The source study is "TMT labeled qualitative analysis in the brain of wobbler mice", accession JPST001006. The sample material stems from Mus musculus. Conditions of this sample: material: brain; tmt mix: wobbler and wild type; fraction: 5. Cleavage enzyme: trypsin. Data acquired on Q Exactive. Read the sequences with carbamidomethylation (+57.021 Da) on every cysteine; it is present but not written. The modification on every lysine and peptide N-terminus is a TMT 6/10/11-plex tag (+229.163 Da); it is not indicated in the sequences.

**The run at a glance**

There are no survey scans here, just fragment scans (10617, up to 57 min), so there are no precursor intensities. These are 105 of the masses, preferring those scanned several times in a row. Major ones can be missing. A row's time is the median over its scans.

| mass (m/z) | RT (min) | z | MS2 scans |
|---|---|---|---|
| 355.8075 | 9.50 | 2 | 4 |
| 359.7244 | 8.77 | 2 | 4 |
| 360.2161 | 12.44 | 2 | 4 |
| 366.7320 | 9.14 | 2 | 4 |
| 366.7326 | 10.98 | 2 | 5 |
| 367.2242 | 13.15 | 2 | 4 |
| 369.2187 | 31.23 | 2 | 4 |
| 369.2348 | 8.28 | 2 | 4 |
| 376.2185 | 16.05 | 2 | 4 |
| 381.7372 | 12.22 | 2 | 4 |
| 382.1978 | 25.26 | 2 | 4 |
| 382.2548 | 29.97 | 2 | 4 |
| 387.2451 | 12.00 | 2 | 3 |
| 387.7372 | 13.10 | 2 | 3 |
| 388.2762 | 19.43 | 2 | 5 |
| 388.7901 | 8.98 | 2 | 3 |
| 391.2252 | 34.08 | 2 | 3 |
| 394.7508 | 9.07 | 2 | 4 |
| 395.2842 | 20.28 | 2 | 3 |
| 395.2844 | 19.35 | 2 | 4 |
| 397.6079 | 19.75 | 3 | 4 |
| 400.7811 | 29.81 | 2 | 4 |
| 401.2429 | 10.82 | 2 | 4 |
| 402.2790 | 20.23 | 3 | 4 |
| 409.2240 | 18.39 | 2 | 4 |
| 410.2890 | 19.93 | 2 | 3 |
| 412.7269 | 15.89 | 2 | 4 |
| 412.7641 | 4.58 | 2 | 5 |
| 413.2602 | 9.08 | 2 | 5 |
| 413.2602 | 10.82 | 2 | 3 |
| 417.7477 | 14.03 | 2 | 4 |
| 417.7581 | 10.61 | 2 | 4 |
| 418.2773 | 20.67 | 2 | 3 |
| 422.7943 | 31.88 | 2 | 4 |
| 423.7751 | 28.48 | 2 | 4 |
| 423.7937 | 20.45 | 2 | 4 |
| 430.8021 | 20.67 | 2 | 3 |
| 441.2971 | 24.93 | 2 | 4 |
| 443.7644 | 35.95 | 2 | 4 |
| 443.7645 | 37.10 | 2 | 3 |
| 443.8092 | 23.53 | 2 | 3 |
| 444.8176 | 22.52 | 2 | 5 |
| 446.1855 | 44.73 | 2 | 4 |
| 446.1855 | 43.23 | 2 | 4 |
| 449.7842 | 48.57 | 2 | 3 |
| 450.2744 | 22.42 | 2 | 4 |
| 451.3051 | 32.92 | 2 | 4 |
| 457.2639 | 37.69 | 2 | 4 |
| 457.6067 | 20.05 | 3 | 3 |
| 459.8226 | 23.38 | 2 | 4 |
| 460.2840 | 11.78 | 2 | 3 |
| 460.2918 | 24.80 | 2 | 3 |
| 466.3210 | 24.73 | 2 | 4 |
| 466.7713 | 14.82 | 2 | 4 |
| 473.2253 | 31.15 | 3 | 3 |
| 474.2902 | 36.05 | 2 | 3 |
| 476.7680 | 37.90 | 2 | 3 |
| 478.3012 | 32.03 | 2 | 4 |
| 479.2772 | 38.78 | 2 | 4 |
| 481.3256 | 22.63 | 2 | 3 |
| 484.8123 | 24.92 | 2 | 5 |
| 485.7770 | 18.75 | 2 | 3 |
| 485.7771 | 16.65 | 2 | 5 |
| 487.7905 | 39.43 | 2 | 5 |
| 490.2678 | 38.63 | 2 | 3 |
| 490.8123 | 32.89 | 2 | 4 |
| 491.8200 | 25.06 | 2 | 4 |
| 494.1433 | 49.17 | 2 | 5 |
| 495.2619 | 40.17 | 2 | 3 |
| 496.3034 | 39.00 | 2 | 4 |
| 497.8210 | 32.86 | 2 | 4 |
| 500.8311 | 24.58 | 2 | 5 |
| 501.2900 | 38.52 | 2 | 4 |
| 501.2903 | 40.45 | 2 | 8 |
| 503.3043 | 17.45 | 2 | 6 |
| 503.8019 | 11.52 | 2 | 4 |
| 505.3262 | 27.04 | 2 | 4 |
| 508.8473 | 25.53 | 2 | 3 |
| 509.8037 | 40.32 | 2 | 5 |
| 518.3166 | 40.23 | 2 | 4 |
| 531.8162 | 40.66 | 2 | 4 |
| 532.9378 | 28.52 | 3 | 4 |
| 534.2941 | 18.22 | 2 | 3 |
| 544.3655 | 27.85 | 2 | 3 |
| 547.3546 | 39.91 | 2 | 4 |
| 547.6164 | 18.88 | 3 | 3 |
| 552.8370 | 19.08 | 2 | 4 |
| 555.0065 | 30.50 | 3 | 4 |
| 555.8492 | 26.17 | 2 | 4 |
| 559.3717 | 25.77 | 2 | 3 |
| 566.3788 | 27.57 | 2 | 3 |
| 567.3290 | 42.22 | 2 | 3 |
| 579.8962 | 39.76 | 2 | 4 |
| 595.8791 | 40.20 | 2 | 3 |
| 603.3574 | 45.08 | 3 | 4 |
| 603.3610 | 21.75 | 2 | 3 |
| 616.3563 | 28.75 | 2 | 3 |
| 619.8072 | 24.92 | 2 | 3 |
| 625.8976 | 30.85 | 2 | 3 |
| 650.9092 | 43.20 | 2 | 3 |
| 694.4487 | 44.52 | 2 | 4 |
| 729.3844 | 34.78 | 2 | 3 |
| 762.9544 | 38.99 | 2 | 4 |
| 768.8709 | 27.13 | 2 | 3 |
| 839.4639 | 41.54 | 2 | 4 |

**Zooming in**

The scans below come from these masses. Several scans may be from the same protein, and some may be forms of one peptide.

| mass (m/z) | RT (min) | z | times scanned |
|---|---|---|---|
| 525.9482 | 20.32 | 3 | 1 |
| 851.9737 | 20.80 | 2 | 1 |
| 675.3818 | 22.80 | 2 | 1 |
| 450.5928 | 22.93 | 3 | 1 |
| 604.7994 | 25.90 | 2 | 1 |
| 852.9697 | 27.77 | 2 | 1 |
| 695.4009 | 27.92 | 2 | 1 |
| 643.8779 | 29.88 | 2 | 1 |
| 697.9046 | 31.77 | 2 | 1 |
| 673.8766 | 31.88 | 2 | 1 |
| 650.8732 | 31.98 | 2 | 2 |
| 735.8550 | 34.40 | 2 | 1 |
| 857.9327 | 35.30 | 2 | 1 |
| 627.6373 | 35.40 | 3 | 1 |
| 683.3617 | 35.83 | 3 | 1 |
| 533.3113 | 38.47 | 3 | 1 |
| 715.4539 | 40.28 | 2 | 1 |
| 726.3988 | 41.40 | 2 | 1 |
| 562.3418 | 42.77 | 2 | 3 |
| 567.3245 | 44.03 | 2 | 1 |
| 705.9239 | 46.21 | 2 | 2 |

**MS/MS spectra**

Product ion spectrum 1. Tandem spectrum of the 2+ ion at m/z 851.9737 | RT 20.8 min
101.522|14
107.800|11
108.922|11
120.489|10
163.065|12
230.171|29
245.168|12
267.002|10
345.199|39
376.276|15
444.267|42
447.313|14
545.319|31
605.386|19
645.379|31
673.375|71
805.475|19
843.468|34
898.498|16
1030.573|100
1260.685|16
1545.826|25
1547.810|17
Best hit: DVTQPQAEGTAK
Posterior probability: 0.99
Peaks accounted for: 376.276 y1+; 447.313 y2+; 605.386 y4+; 805.475 y6+; 1030.573 y8+; 345.199 b1+; 444.267 b2+; 545.319 b3+; 673.375 b4+; 898.498 b6+; 645.379 a4+; 843.468 precursor-NH3++; 230.171 cleaved tag

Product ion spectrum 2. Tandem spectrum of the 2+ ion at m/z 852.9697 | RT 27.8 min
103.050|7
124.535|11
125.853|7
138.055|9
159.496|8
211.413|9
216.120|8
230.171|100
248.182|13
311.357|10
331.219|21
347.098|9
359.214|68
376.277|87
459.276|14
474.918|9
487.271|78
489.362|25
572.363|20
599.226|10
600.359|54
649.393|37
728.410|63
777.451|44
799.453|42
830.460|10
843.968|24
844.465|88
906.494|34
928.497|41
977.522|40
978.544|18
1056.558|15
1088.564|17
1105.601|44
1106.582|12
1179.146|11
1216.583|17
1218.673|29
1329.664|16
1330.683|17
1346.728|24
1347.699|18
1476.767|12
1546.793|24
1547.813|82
Best hit: EQIQAEQCLK
Posterior probability: 0.99
Peaks accounted for: 376.277 y1+; 489.362 y2+; 649.393 y3+; 777.451 y4+; 906.494 y5+; 977.522 y6+; 1105.601 y7+; 1218.673 y8+; 1346.728 y9+; 359.214 b1+; 487.271 b2+; 600.359 b3+; 728.410 b4+; 799.453 b5+; 928.497 b6+; 1056.558 b7+; 1216.583 b8+; 1329.664 b9+; 1088.564 y7-NH3+; 331.219 a1+; 459.276 a2+; 572.363 a3+; 843.968 precursor-H2O++; 844.465 precursor-NH3++; 230.171 cleaved tag

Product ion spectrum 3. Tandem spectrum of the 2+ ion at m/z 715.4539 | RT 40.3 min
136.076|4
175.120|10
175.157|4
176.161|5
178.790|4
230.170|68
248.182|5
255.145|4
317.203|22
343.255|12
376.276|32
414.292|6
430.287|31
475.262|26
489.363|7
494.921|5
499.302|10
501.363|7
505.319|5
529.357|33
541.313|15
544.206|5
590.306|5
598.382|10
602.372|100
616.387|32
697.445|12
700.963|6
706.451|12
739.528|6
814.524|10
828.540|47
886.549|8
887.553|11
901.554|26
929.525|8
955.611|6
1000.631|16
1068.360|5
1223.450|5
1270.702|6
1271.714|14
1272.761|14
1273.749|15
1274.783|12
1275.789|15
Best hit: SLVSVLPEK
Posterior probability: 0.99
Peaks accounted for: 376.276 y1+; 505.319 y2+; 602.372 y3+; 814.524 y5+; 901.554 y6+; 1000.631 y7+; 317.203 b1+; 430.287 b2+; 529.357 b3+; 616.387 b4+; 828.540 b6+; 598.382 b4-H2O+; 697.445 b5-H2O+; 501.363 a3+; 706.451 precursor-H2O++; 230.170 cleaved tag

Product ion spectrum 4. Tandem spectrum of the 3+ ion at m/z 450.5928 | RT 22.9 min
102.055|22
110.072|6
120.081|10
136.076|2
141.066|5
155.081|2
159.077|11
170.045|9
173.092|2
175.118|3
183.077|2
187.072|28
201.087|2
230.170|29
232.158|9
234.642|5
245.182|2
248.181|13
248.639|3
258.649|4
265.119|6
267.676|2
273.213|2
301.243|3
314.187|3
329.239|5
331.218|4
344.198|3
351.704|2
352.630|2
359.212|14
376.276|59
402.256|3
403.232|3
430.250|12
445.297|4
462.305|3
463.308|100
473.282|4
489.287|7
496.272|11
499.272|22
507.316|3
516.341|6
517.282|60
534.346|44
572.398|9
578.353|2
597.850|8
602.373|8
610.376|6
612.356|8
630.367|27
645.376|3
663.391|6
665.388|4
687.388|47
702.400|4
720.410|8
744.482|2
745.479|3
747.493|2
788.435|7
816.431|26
Best hit: EASLGEASK
Posterior probability: 0.99
Peaks accounted for: 376.276 y1+; 463.308 y2+; 232.158 y2++; 534.346 y3+; 267.676 y3++; 663.391 y4+; 720.410 y5+; 359.212 b1+; 430.250 b2+; 517.282 b3+; 630.367 b4+; 687.388 b5+; 816.431 b6+; 445.297 y2-H2O+; 645.376 y4-H2O+; 702.400 y5-H2O+; 351.704 y5-H2O++; 499.272 b3-H2O+; 612.356 b4-H2O+; 331.218 a1+; 402.256 a2+; 489.287 a3+; 602.373 a4+; 788.435 a6+; 141.066 internal AS-H2O; 159.077 internal AS; 173.092 internal EA-CO; 183.077 internal EA-H2O; 187.072 internal GE; 201.087 internal EA; 102.055 immonium E; 230.170 cleaved tag

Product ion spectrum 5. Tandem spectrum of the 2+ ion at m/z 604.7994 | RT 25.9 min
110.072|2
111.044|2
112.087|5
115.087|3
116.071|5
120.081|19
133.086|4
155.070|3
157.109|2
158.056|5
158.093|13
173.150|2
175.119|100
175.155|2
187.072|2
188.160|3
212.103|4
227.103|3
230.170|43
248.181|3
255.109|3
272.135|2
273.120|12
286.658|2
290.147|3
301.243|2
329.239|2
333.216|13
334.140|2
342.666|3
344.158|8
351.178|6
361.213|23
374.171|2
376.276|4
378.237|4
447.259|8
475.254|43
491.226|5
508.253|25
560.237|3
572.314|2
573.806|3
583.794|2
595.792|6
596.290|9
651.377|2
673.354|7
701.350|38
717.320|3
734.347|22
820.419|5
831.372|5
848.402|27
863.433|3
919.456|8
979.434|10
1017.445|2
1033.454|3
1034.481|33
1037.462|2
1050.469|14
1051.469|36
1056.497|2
Best hit: MNPEFADR
Posterior probability: 0.99
Peaks accounted for: 175.119 y1+; 290.147 y2+; 508.253 y4+; 734.347 y6+; 361.213 b1+; 475.254 b2+; 701.350 b4+; 919.456 b6+; 1034.481 b7+; 157.109 y1-H2O+; 158.093 y1-NH3+; 272.135 y2-H2O+; 273.120 y2-NH3+; 344.158 y3-NH3+; 491.226 y4-NH3+; 717.320 y6-NH3+; 831.372 y7-NH3+; 333.216 a1+; 447.259 a2+; 673.354 a4+; 595.792 precursor-H2O++; 596.290 precursor-NH3++; 187.072 internal AD; 212.103 internal NP; 227.103 internal PE; 334.140 internal FAD; 374.171 internal PEF; 560.237 internal PEFAD; 112.087 immonium R-NH3; 120.081 immonium F; 230.170 cleaved tag

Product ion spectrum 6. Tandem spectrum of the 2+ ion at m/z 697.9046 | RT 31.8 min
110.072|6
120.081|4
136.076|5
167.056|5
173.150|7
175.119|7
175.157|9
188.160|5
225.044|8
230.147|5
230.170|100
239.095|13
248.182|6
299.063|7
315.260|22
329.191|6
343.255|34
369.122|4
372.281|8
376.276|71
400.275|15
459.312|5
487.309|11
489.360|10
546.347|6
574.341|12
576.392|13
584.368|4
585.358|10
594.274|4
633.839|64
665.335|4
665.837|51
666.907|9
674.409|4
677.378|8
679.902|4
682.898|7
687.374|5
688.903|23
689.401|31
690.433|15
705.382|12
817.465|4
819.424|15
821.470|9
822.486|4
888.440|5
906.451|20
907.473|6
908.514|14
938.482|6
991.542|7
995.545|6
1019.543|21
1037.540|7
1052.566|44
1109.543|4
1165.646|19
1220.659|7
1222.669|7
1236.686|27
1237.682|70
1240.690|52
Best hit: LGSSMNSIK
Posterior probability: 0.99
Peaks accounted for: 376.276 y1+; 489.360 y2+; 576.392 y3+; 690.433 y4+; 821.470 y5+; 908.514 y6+; 995.545 y7+; 1052.566 y8+; 343.255 b1+; 400.275 b2+; 487.309 b3+; 574.341 b4+; 705.382 b5+; 819.424 b6+; 906.451 b7+; 1019.543 b8+; 687.374 b5-H2O+; 888.440 b7-H2O+; 315.260 a1+; 372.281 a2+; 459.312 a3+; 546.347 a4+; 991.542 a8+; 688.903 precursor-H2O++; 689.401 precursor-NH3++; 230.170 cleaved tag

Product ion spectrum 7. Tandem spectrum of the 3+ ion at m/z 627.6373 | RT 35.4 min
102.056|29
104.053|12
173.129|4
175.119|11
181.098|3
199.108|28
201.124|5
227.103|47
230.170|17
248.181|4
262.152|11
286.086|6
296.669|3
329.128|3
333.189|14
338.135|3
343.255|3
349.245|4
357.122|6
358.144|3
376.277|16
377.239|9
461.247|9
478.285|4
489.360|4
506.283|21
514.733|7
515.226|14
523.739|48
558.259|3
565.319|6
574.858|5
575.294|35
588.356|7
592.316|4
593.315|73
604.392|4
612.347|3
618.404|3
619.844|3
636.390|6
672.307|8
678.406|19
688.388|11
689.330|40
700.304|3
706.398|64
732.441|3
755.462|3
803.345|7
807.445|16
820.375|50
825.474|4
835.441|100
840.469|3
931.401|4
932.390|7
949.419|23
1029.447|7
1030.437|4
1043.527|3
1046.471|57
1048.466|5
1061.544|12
Best hit: FESLEPEMNNQASR
Posterior probability: 0.99
Peaks accounted for: 175.119 y1+; 262.152 y2+; 333.189 y3+; 461.247 y4+; 575.294 y5+; 689.330 y6+; 820.375 y7+; 949.419 y8+; 1046.471 y9+; 523.739 y9++; 377.239 b1+; 506.283 b2+; 593.315 b3+; 706.398 b4+; 835.441 b5+; 1061.544 b7+; 558.259 y5-NH3+; 672.307 y6-NH3+; 803.345 y7-NH3+; 931.401 y8-H2O+; 932.390 y8-NH3+; 1029.447 y9-NH3+; 514.733 y9-H2O++; 515.226 y9-NH3++; 688.388 b4-H2O+; 1043.527 b7-H2O+; 349.245 a1+; 478.285 a2+; 565.319 a3+; 678.406 a4+; 807.445 a5+; 173.129 internal SL-CO; 199.108 internal EP-CO; 201.124 internal SL; 227.103 internal EP; 358.144 internal PEM; 102.056 immonium E; 104.053 immonium M; 230.170 cleaved tag

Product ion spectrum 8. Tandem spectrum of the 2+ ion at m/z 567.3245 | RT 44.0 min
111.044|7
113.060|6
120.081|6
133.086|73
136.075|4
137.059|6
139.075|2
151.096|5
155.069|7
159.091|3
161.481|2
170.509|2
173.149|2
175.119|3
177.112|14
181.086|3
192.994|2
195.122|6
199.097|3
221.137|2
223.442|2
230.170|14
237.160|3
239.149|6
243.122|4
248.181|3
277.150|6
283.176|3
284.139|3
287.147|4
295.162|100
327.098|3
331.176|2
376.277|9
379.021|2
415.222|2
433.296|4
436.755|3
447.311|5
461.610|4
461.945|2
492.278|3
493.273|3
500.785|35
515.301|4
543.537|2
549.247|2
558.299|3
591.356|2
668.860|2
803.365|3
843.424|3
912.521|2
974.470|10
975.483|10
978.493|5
Best hit: unknown

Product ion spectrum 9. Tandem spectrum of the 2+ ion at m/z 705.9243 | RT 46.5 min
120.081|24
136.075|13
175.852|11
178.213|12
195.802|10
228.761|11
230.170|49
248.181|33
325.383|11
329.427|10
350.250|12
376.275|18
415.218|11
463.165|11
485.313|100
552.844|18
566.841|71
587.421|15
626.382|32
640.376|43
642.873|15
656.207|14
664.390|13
Best hit: no peptide assigned

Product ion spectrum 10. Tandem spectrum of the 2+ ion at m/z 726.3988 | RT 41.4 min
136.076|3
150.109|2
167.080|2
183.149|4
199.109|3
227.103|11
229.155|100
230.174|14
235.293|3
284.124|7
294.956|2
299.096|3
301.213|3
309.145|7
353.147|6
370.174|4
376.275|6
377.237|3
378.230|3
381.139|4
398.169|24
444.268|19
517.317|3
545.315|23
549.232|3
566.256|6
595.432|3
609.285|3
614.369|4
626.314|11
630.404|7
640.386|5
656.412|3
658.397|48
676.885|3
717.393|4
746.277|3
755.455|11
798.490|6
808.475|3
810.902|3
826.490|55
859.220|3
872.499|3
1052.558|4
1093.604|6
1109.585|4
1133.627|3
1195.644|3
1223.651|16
Best hit: VDTLPAPEGNPL
Posterior probability: 0.99
Peaks accounted for: 229.155 y2+; 626.314 y6+; 444.268 b2+; 545.315 b3+; 658.397 b4+; 755.455 b5+; 826.490 b6+; 1223.651 b10+; 609.285 y6-NH3+; 640.386 b4-H2O+; 808.475 b6-H2O+; 517.317 a3+; 630.404 a4+; 798.490 a6+; 717.393 precursor-H2O++; 199.109 internal PE-CO; 227.103 internal PE; 284.124 internal PEG; 398.169 internal PEGN; 566.256 internal PAPEGN

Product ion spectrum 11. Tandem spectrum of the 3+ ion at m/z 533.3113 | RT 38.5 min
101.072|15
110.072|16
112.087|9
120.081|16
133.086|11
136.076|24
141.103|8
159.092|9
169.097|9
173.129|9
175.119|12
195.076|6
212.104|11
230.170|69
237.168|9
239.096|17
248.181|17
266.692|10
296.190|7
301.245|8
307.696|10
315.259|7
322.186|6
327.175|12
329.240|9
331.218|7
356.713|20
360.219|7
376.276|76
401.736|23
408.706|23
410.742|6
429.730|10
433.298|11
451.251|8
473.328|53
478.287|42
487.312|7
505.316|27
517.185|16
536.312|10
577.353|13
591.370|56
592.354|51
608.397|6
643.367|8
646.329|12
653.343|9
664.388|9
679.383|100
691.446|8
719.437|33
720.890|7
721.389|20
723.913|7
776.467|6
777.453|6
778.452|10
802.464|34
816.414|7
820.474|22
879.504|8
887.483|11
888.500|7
Best hit: TFLQTVSSEK
Posterior probability: 0.99
Peaks accounted for: 376.276 y1+; 505.316 y2+; 592.354 y3+; 679.383 y4+; 778.452 y5+; 879.504 y6+; 331.218 b1+; 478.287 b2+; 591.370 b3+; 719.437 b4+; 820.474 b5+; 487.312 y2-H2O+; 802.464 b5-H2O+; 101.072 immonium Q; 120.081 immonium F; 230.170 cleaved tag

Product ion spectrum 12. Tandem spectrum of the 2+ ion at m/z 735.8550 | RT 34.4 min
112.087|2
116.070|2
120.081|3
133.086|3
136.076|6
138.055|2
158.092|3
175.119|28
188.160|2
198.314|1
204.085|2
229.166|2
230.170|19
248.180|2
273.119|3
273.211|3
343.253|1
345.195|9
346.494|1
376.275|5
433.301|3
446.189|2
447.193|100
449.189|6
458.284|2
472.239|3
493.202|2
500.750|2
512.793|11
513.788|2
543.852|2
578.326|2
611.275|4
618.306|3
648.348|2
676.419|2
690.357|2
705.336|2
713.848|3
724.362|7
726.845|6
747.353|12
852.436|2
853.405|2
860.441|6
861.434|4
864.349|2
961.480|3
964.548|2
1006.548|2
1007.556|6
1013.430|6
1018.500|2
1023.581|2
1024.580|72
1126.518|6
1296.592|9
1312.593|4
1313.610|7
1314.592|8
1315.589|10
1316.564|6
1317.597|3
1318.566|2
Best hit: DLCEITGYDR
Posterior probability: 0.99
Peaks accounted for: 175.119 y1+; 611.275 y5+; 724.362 y6+; 853.405 y7+; 1013.430 y8+; 1126.518 y9+; 345.195 b1+; 458.284 b2+; 618.306 b3+; 747.353 b4+; 860.441 b5+; 961.480 b6+; 1018.500 b7+; 1296.592 b9+; 158.092 y1-NH3+; 273.119 y2-NH3+; 493.202 y4-NH3+; 726.845 precursor-H2O++; 112.087 immonium R-NH3; 136.076 immonium Y; 230.170 cleaved tag

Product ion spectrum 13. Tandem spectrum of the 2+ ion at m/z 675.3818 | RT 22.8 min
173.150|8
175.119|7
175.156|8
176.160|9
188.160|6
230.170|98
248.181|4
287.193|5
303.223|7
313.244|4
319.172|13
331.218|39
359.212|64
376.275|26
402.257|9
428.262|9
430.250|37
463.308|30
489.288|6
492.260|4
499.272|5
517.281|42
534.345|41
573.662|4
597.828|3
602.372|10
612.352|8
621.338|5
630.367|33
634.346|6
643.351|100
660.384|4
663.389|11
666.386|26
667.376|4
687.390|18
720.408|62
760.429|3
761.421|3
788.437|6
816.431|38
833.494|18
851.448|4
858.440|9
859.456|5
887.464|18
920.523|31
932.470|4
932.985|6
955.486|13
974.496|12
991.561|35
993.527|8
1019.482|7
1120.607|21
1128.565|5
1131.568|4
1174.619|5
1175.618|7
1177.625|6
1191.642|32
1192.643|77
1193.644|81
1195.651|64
Same neutral mass as scan 4, in a different charge state and at about the same time. Recurring here: scan 4's b4+, b5+, b6+, y1+, y2+, y3+, y4+ and y5+.
Best hit: EASLGEASK
Posterior probability: 0.99
Peaks accounted for: 376.275 y1+; 463.308 y2+; 534.345 y3+; 663.389 y4+; 720.408 y5+; 833.494 y6+; 920.523 y7+; 991.561 y8+; 359.212 b1+; 430.250 b2+; 517.281 b3+; 630.367 b4+; 687.390 b5+; 816.431 b6+; 887.464 b7+; 974.496 b8+; 499.272 b3-H2O+; 612.352 b4-H2O+; 331.218 a1+; 402.257 a2+; 489.288 a3+; 602.372 a4+; 788.437 a6+; 666.386 precursor-H2O++; 230.170 cleaved tag

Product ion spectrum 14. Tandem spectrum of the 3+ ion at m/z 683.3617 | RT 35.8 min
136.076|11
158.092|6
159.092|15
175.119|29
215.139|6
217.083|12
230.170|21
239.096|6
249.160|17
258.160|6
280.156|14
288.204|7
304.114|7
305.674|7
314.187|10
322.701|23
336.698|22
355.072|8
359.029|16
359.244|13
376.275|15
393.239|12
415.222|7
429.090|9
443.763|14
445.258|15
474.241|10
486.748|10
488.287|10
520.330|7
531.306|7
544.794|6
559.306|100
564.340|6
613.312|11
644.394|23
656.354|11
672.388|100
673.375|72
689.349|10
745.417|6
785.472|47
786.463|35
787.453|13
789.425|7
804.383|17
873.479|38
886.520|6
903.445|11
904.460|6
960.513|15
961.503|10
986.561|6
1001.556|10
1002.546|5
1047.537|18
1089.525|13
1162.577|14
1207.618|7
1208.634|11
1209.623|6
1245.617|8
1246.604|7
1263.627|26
Best hit: SQNIITDSSSLNAEAIR
Posterior probability: 0.99
Peaks accounted for: 175.119 y1+; 288.204 y2+; 359.244 y3+; 488.287 y4+; 673.375 y6+; 873.479 y8+; 960.513 y9+; 1047.537 y10+; 1162.577 y11+; 1263.627 y12+; 445.258 b2+; 559.306 b3+; 672.388 b4+; 785.472 b5+; 886.520 b6+; 1001.556 b7+; 158.092 y1-NH3+; 1246.604 y12-NH3+; 1245.617 b10-NH3+; 531.306 a3+; 644.394 a4+; 215.139 internal IT; 217.083 internal TD; 304.114 internal TDS; 230.170 cleaved tag

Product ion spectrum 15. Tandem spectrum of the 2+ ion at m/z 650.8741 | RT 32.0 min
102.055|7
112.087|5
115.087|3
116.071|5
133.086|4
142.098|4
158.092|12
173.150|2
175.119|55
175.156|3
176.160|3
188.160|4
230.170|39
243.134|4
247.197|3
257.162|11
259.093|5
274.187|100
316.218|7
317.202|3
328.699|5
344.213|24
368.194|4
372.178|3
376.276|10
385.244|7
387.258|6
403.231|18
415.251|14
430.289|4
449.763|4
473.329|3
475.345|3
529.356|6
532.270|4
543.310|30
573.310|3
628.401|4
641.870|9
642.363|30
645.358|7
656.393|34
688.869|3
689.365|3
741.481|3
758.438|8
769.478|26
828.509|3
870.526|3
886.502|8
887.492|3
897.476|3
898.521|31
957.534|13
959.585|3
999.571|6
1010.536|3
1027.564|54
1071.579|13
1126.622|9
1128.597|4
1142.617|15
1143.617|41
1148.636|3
Best hit: NAQLLEEVR
Posterior probability: 0.99
Peaks accounted for: 175.119 y1+; 274.187 y2+; 403.231 y3+; 532.270 y4+; 645.358 y5+; 758.438 y6+; 886.502 y7+; 957.534 y8+; 344.213 b1+; 415.251 b2+; 543.310 b3+; 656.393 b4+; 769.478 b5+; 898.521 b6+; 1027.564 b7+; 1126.622 b8+; 158.092 y1-NH3+; 257.162 y2-NH3+; 1010.536 b7-NH3+; 316.218 a1+; 387.258 a2+; 628.401 a4+; 741.481 a5+; 870.526 a6+; 999.571 a7+; 641.870 precursor-H2O++; 642.363 precursor-NH3++; 243.134 internal LE; 259.093 internal EE; 372.178 internal LEE; 102.055 immonium E; 112.087 immonium R-NH3; 230.170 cleaved tag

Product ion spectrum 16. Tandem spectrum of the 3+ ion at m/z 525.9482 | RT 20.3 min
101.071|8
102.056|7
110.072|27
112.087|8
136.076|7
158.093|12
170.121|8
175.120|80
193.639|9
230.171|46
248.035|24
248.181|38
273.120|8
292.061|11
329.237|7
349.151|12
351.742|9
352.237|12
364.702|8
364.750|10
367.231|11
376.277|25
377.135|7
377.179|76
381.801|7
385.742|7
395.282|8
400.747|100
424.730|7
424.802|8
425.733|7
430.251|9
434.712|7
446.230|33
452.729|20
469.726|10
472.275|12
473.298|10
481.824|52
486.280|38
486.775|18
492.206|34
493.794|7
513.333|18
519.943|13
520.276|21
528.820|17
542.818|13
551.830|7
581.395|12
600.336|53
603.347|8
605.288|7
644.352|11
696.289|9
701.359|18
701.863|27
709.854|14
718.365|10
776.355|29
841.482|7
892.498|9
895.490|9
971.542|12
Best hit: RLVSDGNIN[Deamidated]SDR
Posterior probability: 0.99
Peaks accounted for: 175.120 y1+; 377.179 y3+; 492.206 y4+; 605.288 y5+; 776.355 y7+; 193.639 b1++; 400.747 b5++; 971.542 b7+; 486.280 b7++; 542.818 b8++; 600.336 b9++; 701.359 b11++; 158.093 y1-NH3+; 273.120 y2-NH3+; 581.395 b3-NH3+; 519.943 precursor-H2O+++; 520.276 precursor-NH3+++; 112.087 immonium R-NH3; 230.171 cleaved tag; 701.863 b11++ M+1

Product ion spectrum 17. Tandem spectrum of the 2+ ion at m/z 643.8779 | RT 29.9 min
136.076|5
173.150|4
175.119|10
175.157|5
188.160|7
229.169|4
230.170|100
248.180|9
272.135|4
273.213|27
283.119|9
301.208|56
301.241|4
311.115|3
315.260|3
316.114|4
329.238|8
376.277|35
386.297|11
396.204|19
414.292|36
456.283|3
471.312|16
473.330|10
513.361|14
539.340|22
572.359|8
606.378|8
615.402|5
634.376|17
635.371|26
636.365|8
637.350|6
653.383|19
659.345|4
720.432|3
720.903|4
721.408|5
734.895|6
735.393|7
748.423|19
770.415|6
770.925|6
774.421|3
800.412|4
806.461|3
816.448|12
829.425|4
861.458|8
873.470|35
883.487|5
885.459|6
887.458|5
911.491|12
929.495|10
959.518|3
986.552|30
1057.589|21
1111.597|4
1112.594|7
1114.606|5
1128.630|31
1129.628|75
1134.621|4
Best hit: ALGYNYK
Posterior probability: 0.99
Peaks accounted for: 376.277 y1+; 539.340 y2+; 653.383 y3+; 816.448 y4+; 873.470 y5+; 986.552 y6+; 301.208 b1+; 414.292 b2+; 471.312 b3+; 634.376 b4+; 748.423 b5+; 911.491 b6+; 273.213 a1+; 386.297 a2+; 606.378 a4+; 883.487 a6+; 635.371 precursor-NH3++; 136.076 immonium Y; 230.170 cleaved tag

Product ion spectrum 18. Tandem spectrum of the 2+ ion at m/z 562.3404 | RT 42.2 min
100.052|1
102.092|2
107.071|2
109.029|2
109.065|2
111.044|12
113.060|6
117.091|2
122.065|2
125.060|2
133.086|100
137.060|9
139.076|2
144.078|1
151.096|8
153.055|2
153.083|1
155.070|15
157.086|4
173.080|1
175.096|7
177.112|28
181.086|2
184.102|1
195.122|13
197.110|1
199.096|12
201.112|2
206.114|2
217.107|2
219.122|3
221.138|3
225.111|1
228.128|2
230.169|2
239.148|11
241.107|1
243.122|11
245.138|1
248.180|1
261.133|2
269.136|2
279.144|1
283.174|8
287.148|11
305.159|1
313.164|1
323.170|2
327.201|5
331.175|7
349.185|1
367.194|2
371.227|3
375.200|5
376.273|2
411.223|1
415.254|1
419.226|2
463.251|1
Best hit: unknown

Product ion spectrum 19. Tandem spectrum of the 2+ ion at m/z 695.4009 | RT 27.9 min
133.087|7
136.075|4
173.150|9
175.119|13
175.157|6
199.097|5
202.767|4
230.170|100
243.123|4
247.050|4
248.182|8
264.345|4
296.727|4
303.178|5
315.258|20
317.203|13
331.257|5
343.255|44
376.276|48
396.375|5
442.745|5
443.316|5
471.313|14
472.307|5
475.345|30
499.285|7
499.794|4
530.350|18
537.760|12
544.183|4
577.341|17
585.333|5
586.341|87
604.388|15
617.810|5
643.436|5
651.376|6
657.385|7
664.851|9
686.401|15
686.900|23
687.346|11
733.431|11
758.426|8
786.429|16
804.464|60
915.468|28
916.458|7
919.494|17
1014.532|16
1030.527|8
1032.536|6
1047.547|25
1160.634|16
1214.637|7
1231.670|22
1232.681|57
Best hit: LQDAEEVK
Posterior probability: 0.99
Peaks accounted for: 376.276 y1+; 475.345 y2+; 604.388 y3+; 733.431 y4+; 804.464 y5+; 919.494 y6+; 1047.547 y7+; 343.255 b1+; 471.313 b2+; 586.341 b3+; 915.468 b6+; 1014.532 b7+; 1030.527 y7-NH3+; 315.258 a1+; 443.316 a2+; 686.401 precursor-H2O++; 230.170 cleaved tag; 686.900 precursor-H2O++ M+1

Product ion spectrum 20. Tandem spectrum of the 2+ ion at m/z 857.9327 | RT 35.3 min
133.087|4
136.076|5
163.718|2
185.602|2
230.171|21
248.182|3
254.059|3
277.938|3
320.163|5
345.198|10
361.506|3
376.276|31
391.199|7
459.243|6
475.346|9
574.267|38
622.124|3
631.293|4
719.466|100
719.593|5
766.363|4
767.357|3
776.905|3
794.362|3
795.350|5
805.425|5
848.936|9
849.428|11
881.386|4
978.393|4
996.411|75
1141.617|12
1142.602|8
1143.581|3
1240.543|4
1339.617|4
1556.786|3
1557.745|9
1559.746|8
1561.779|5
Best hit: DNN[Deamidated]GYSDPFVK
Posterior probability: 0.99
Peaks accounted for: 376.276 y1+; 475.346 y2+; 719.466 y4+; 1141.617 y8+; 345.198 b1+; 459.243 b2+; 574.267 b3+; 631.293 b4+; 794.362 b5+; 881.386 b6+; 996.411 b7+; 1240.543 b9+; 1339.617 b10+; 978.393 b7-H2O+; 766.363 a5+; 848.936 precursor-H2O++; 849.428 precursor-NH3++; 136.076 immonium Y; 230.171 cleaved tag

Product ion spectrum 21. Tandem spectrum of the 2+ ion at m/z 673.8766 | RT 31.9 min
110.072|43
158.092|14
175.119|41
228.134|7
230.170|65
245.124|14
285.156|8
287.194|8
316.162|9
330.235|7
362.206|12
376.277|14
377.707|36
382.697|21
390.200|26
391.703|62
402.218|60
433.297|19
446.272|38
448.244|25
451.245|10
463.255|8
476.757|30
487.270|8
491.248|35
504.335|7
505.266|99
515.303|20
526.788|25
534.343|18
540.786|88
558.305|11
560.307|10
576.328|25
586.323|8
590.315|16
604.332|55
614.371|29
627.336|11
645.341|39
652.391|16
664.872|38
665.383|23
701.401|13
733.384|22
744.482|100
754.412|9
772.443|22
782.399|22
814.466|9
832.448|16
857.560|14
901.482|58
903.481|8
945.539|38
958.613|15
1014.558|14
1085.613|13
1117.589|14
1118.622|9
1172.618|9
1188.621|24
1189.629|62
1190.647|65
Best hit: GDLVSAEIASR
Posterior probability: 0.99
Peaks accounted for: 175.119 y1+; 446.272 y4+; 733.384 y7+; 832.448 y8+; 945.539 y9+; 287.194 b1+; 402.218 b2+; 515.303 b3+; 614.371 b4+; 701.401 b5+; 772.443 b6+; 901.482 b7+; 1014.558 b8+; 1085.613 b9+; 158.092 y1-NH3+; 245.124 y2-NH3+; 316.162 y3-NH3+; 664.872 precursor-H2O++; 230.170 cleaved tag

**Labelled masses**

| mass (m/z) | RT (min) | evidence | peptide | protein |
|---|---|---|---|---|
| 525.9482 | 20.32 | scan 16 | RLVSDGNIN[Deamidated]SDR | Sptbn1 |
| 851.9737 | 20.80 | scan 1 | DVTQPQAEGTAK | Pclo |
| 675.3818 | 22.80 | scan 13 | EASLGEASK | Sptbn1 |
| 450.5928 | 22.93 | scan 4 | EASLGEASK | Sptbn1 |
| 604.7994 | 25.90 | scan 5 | MNPEFADR | Erc2 |
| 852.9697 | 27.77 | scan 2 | EQIQAEQCLK | Rabep1 |
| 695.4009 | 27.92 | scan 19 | LQDAEEVK | Kif5c |
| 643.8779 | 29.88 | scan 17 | ALGYNYK | Rabep1 |
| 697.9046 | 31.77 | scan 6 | LGSSMNSIK | Erc2 |
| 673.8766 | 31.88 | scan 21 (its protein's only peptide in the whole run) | GDLVSAEIASR | Prrt1 (rests on one peptide) |
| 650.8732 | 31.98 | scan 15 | NAQLLEEVR | Erc2 |
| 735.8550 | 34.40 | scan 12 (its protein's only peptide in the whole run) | DLCEITGYDR | Gldc (rests on one peptide) |
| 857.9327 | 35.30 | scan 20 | DNN[Deamidated]GYSDPFVK | Pclo |
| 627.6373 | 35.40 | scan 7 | FESLEPEMNNQASR | Sptbn1 |
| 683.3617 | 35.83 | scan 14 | SQNIITDSSSLNAEAIR | Sptbn1 |
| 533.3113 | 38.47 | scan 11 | TFLQTVSSEK | Mrpl53 |
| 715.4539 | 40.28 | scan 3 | SLVSVLPEK | Pclo |
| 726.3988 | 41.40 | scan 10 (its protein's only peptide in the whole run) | VDTLPAPEGNPL | Dgkq (rests on one peptide) |
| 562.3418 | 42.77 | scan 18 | likely an ethoxylated polymer, one of a series with steps of C2H4O | - |
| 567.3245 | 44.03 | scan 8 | unknown | - |
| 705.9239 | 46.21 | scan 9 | unknown | - |

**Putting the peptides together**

- Scans 1, 3 and 20: 3 peptides of Protein piccolo (Pclo, Q9QYX7). These scans cover residues 1138-1146, 1253-1264 and 4651-4661 of its 5068 residues.
- Scans 2 and 17: 2 peptides of Rab GTPase-binding effector protein 1 (Rabep1, O35551). These scans cover residues 421-427 and 711-720 of its 862 residues.
- Scans 4, 7, 13, 14 and 16: 4 peptides of Spectrin beta chain, non-erythrocytic 1 (Sptbn1, Q62261). These scans cover residues 891-904, 1055-1063, 1234-1245 and 1548-1564 of its 2363 residues.
- Scans 5, 6 and 15: 3 peptides of ERC protein 2 (Erc2, Q6PH08). These scans cover residues 175-183, 697-704 and 779-787 of its 957 residues.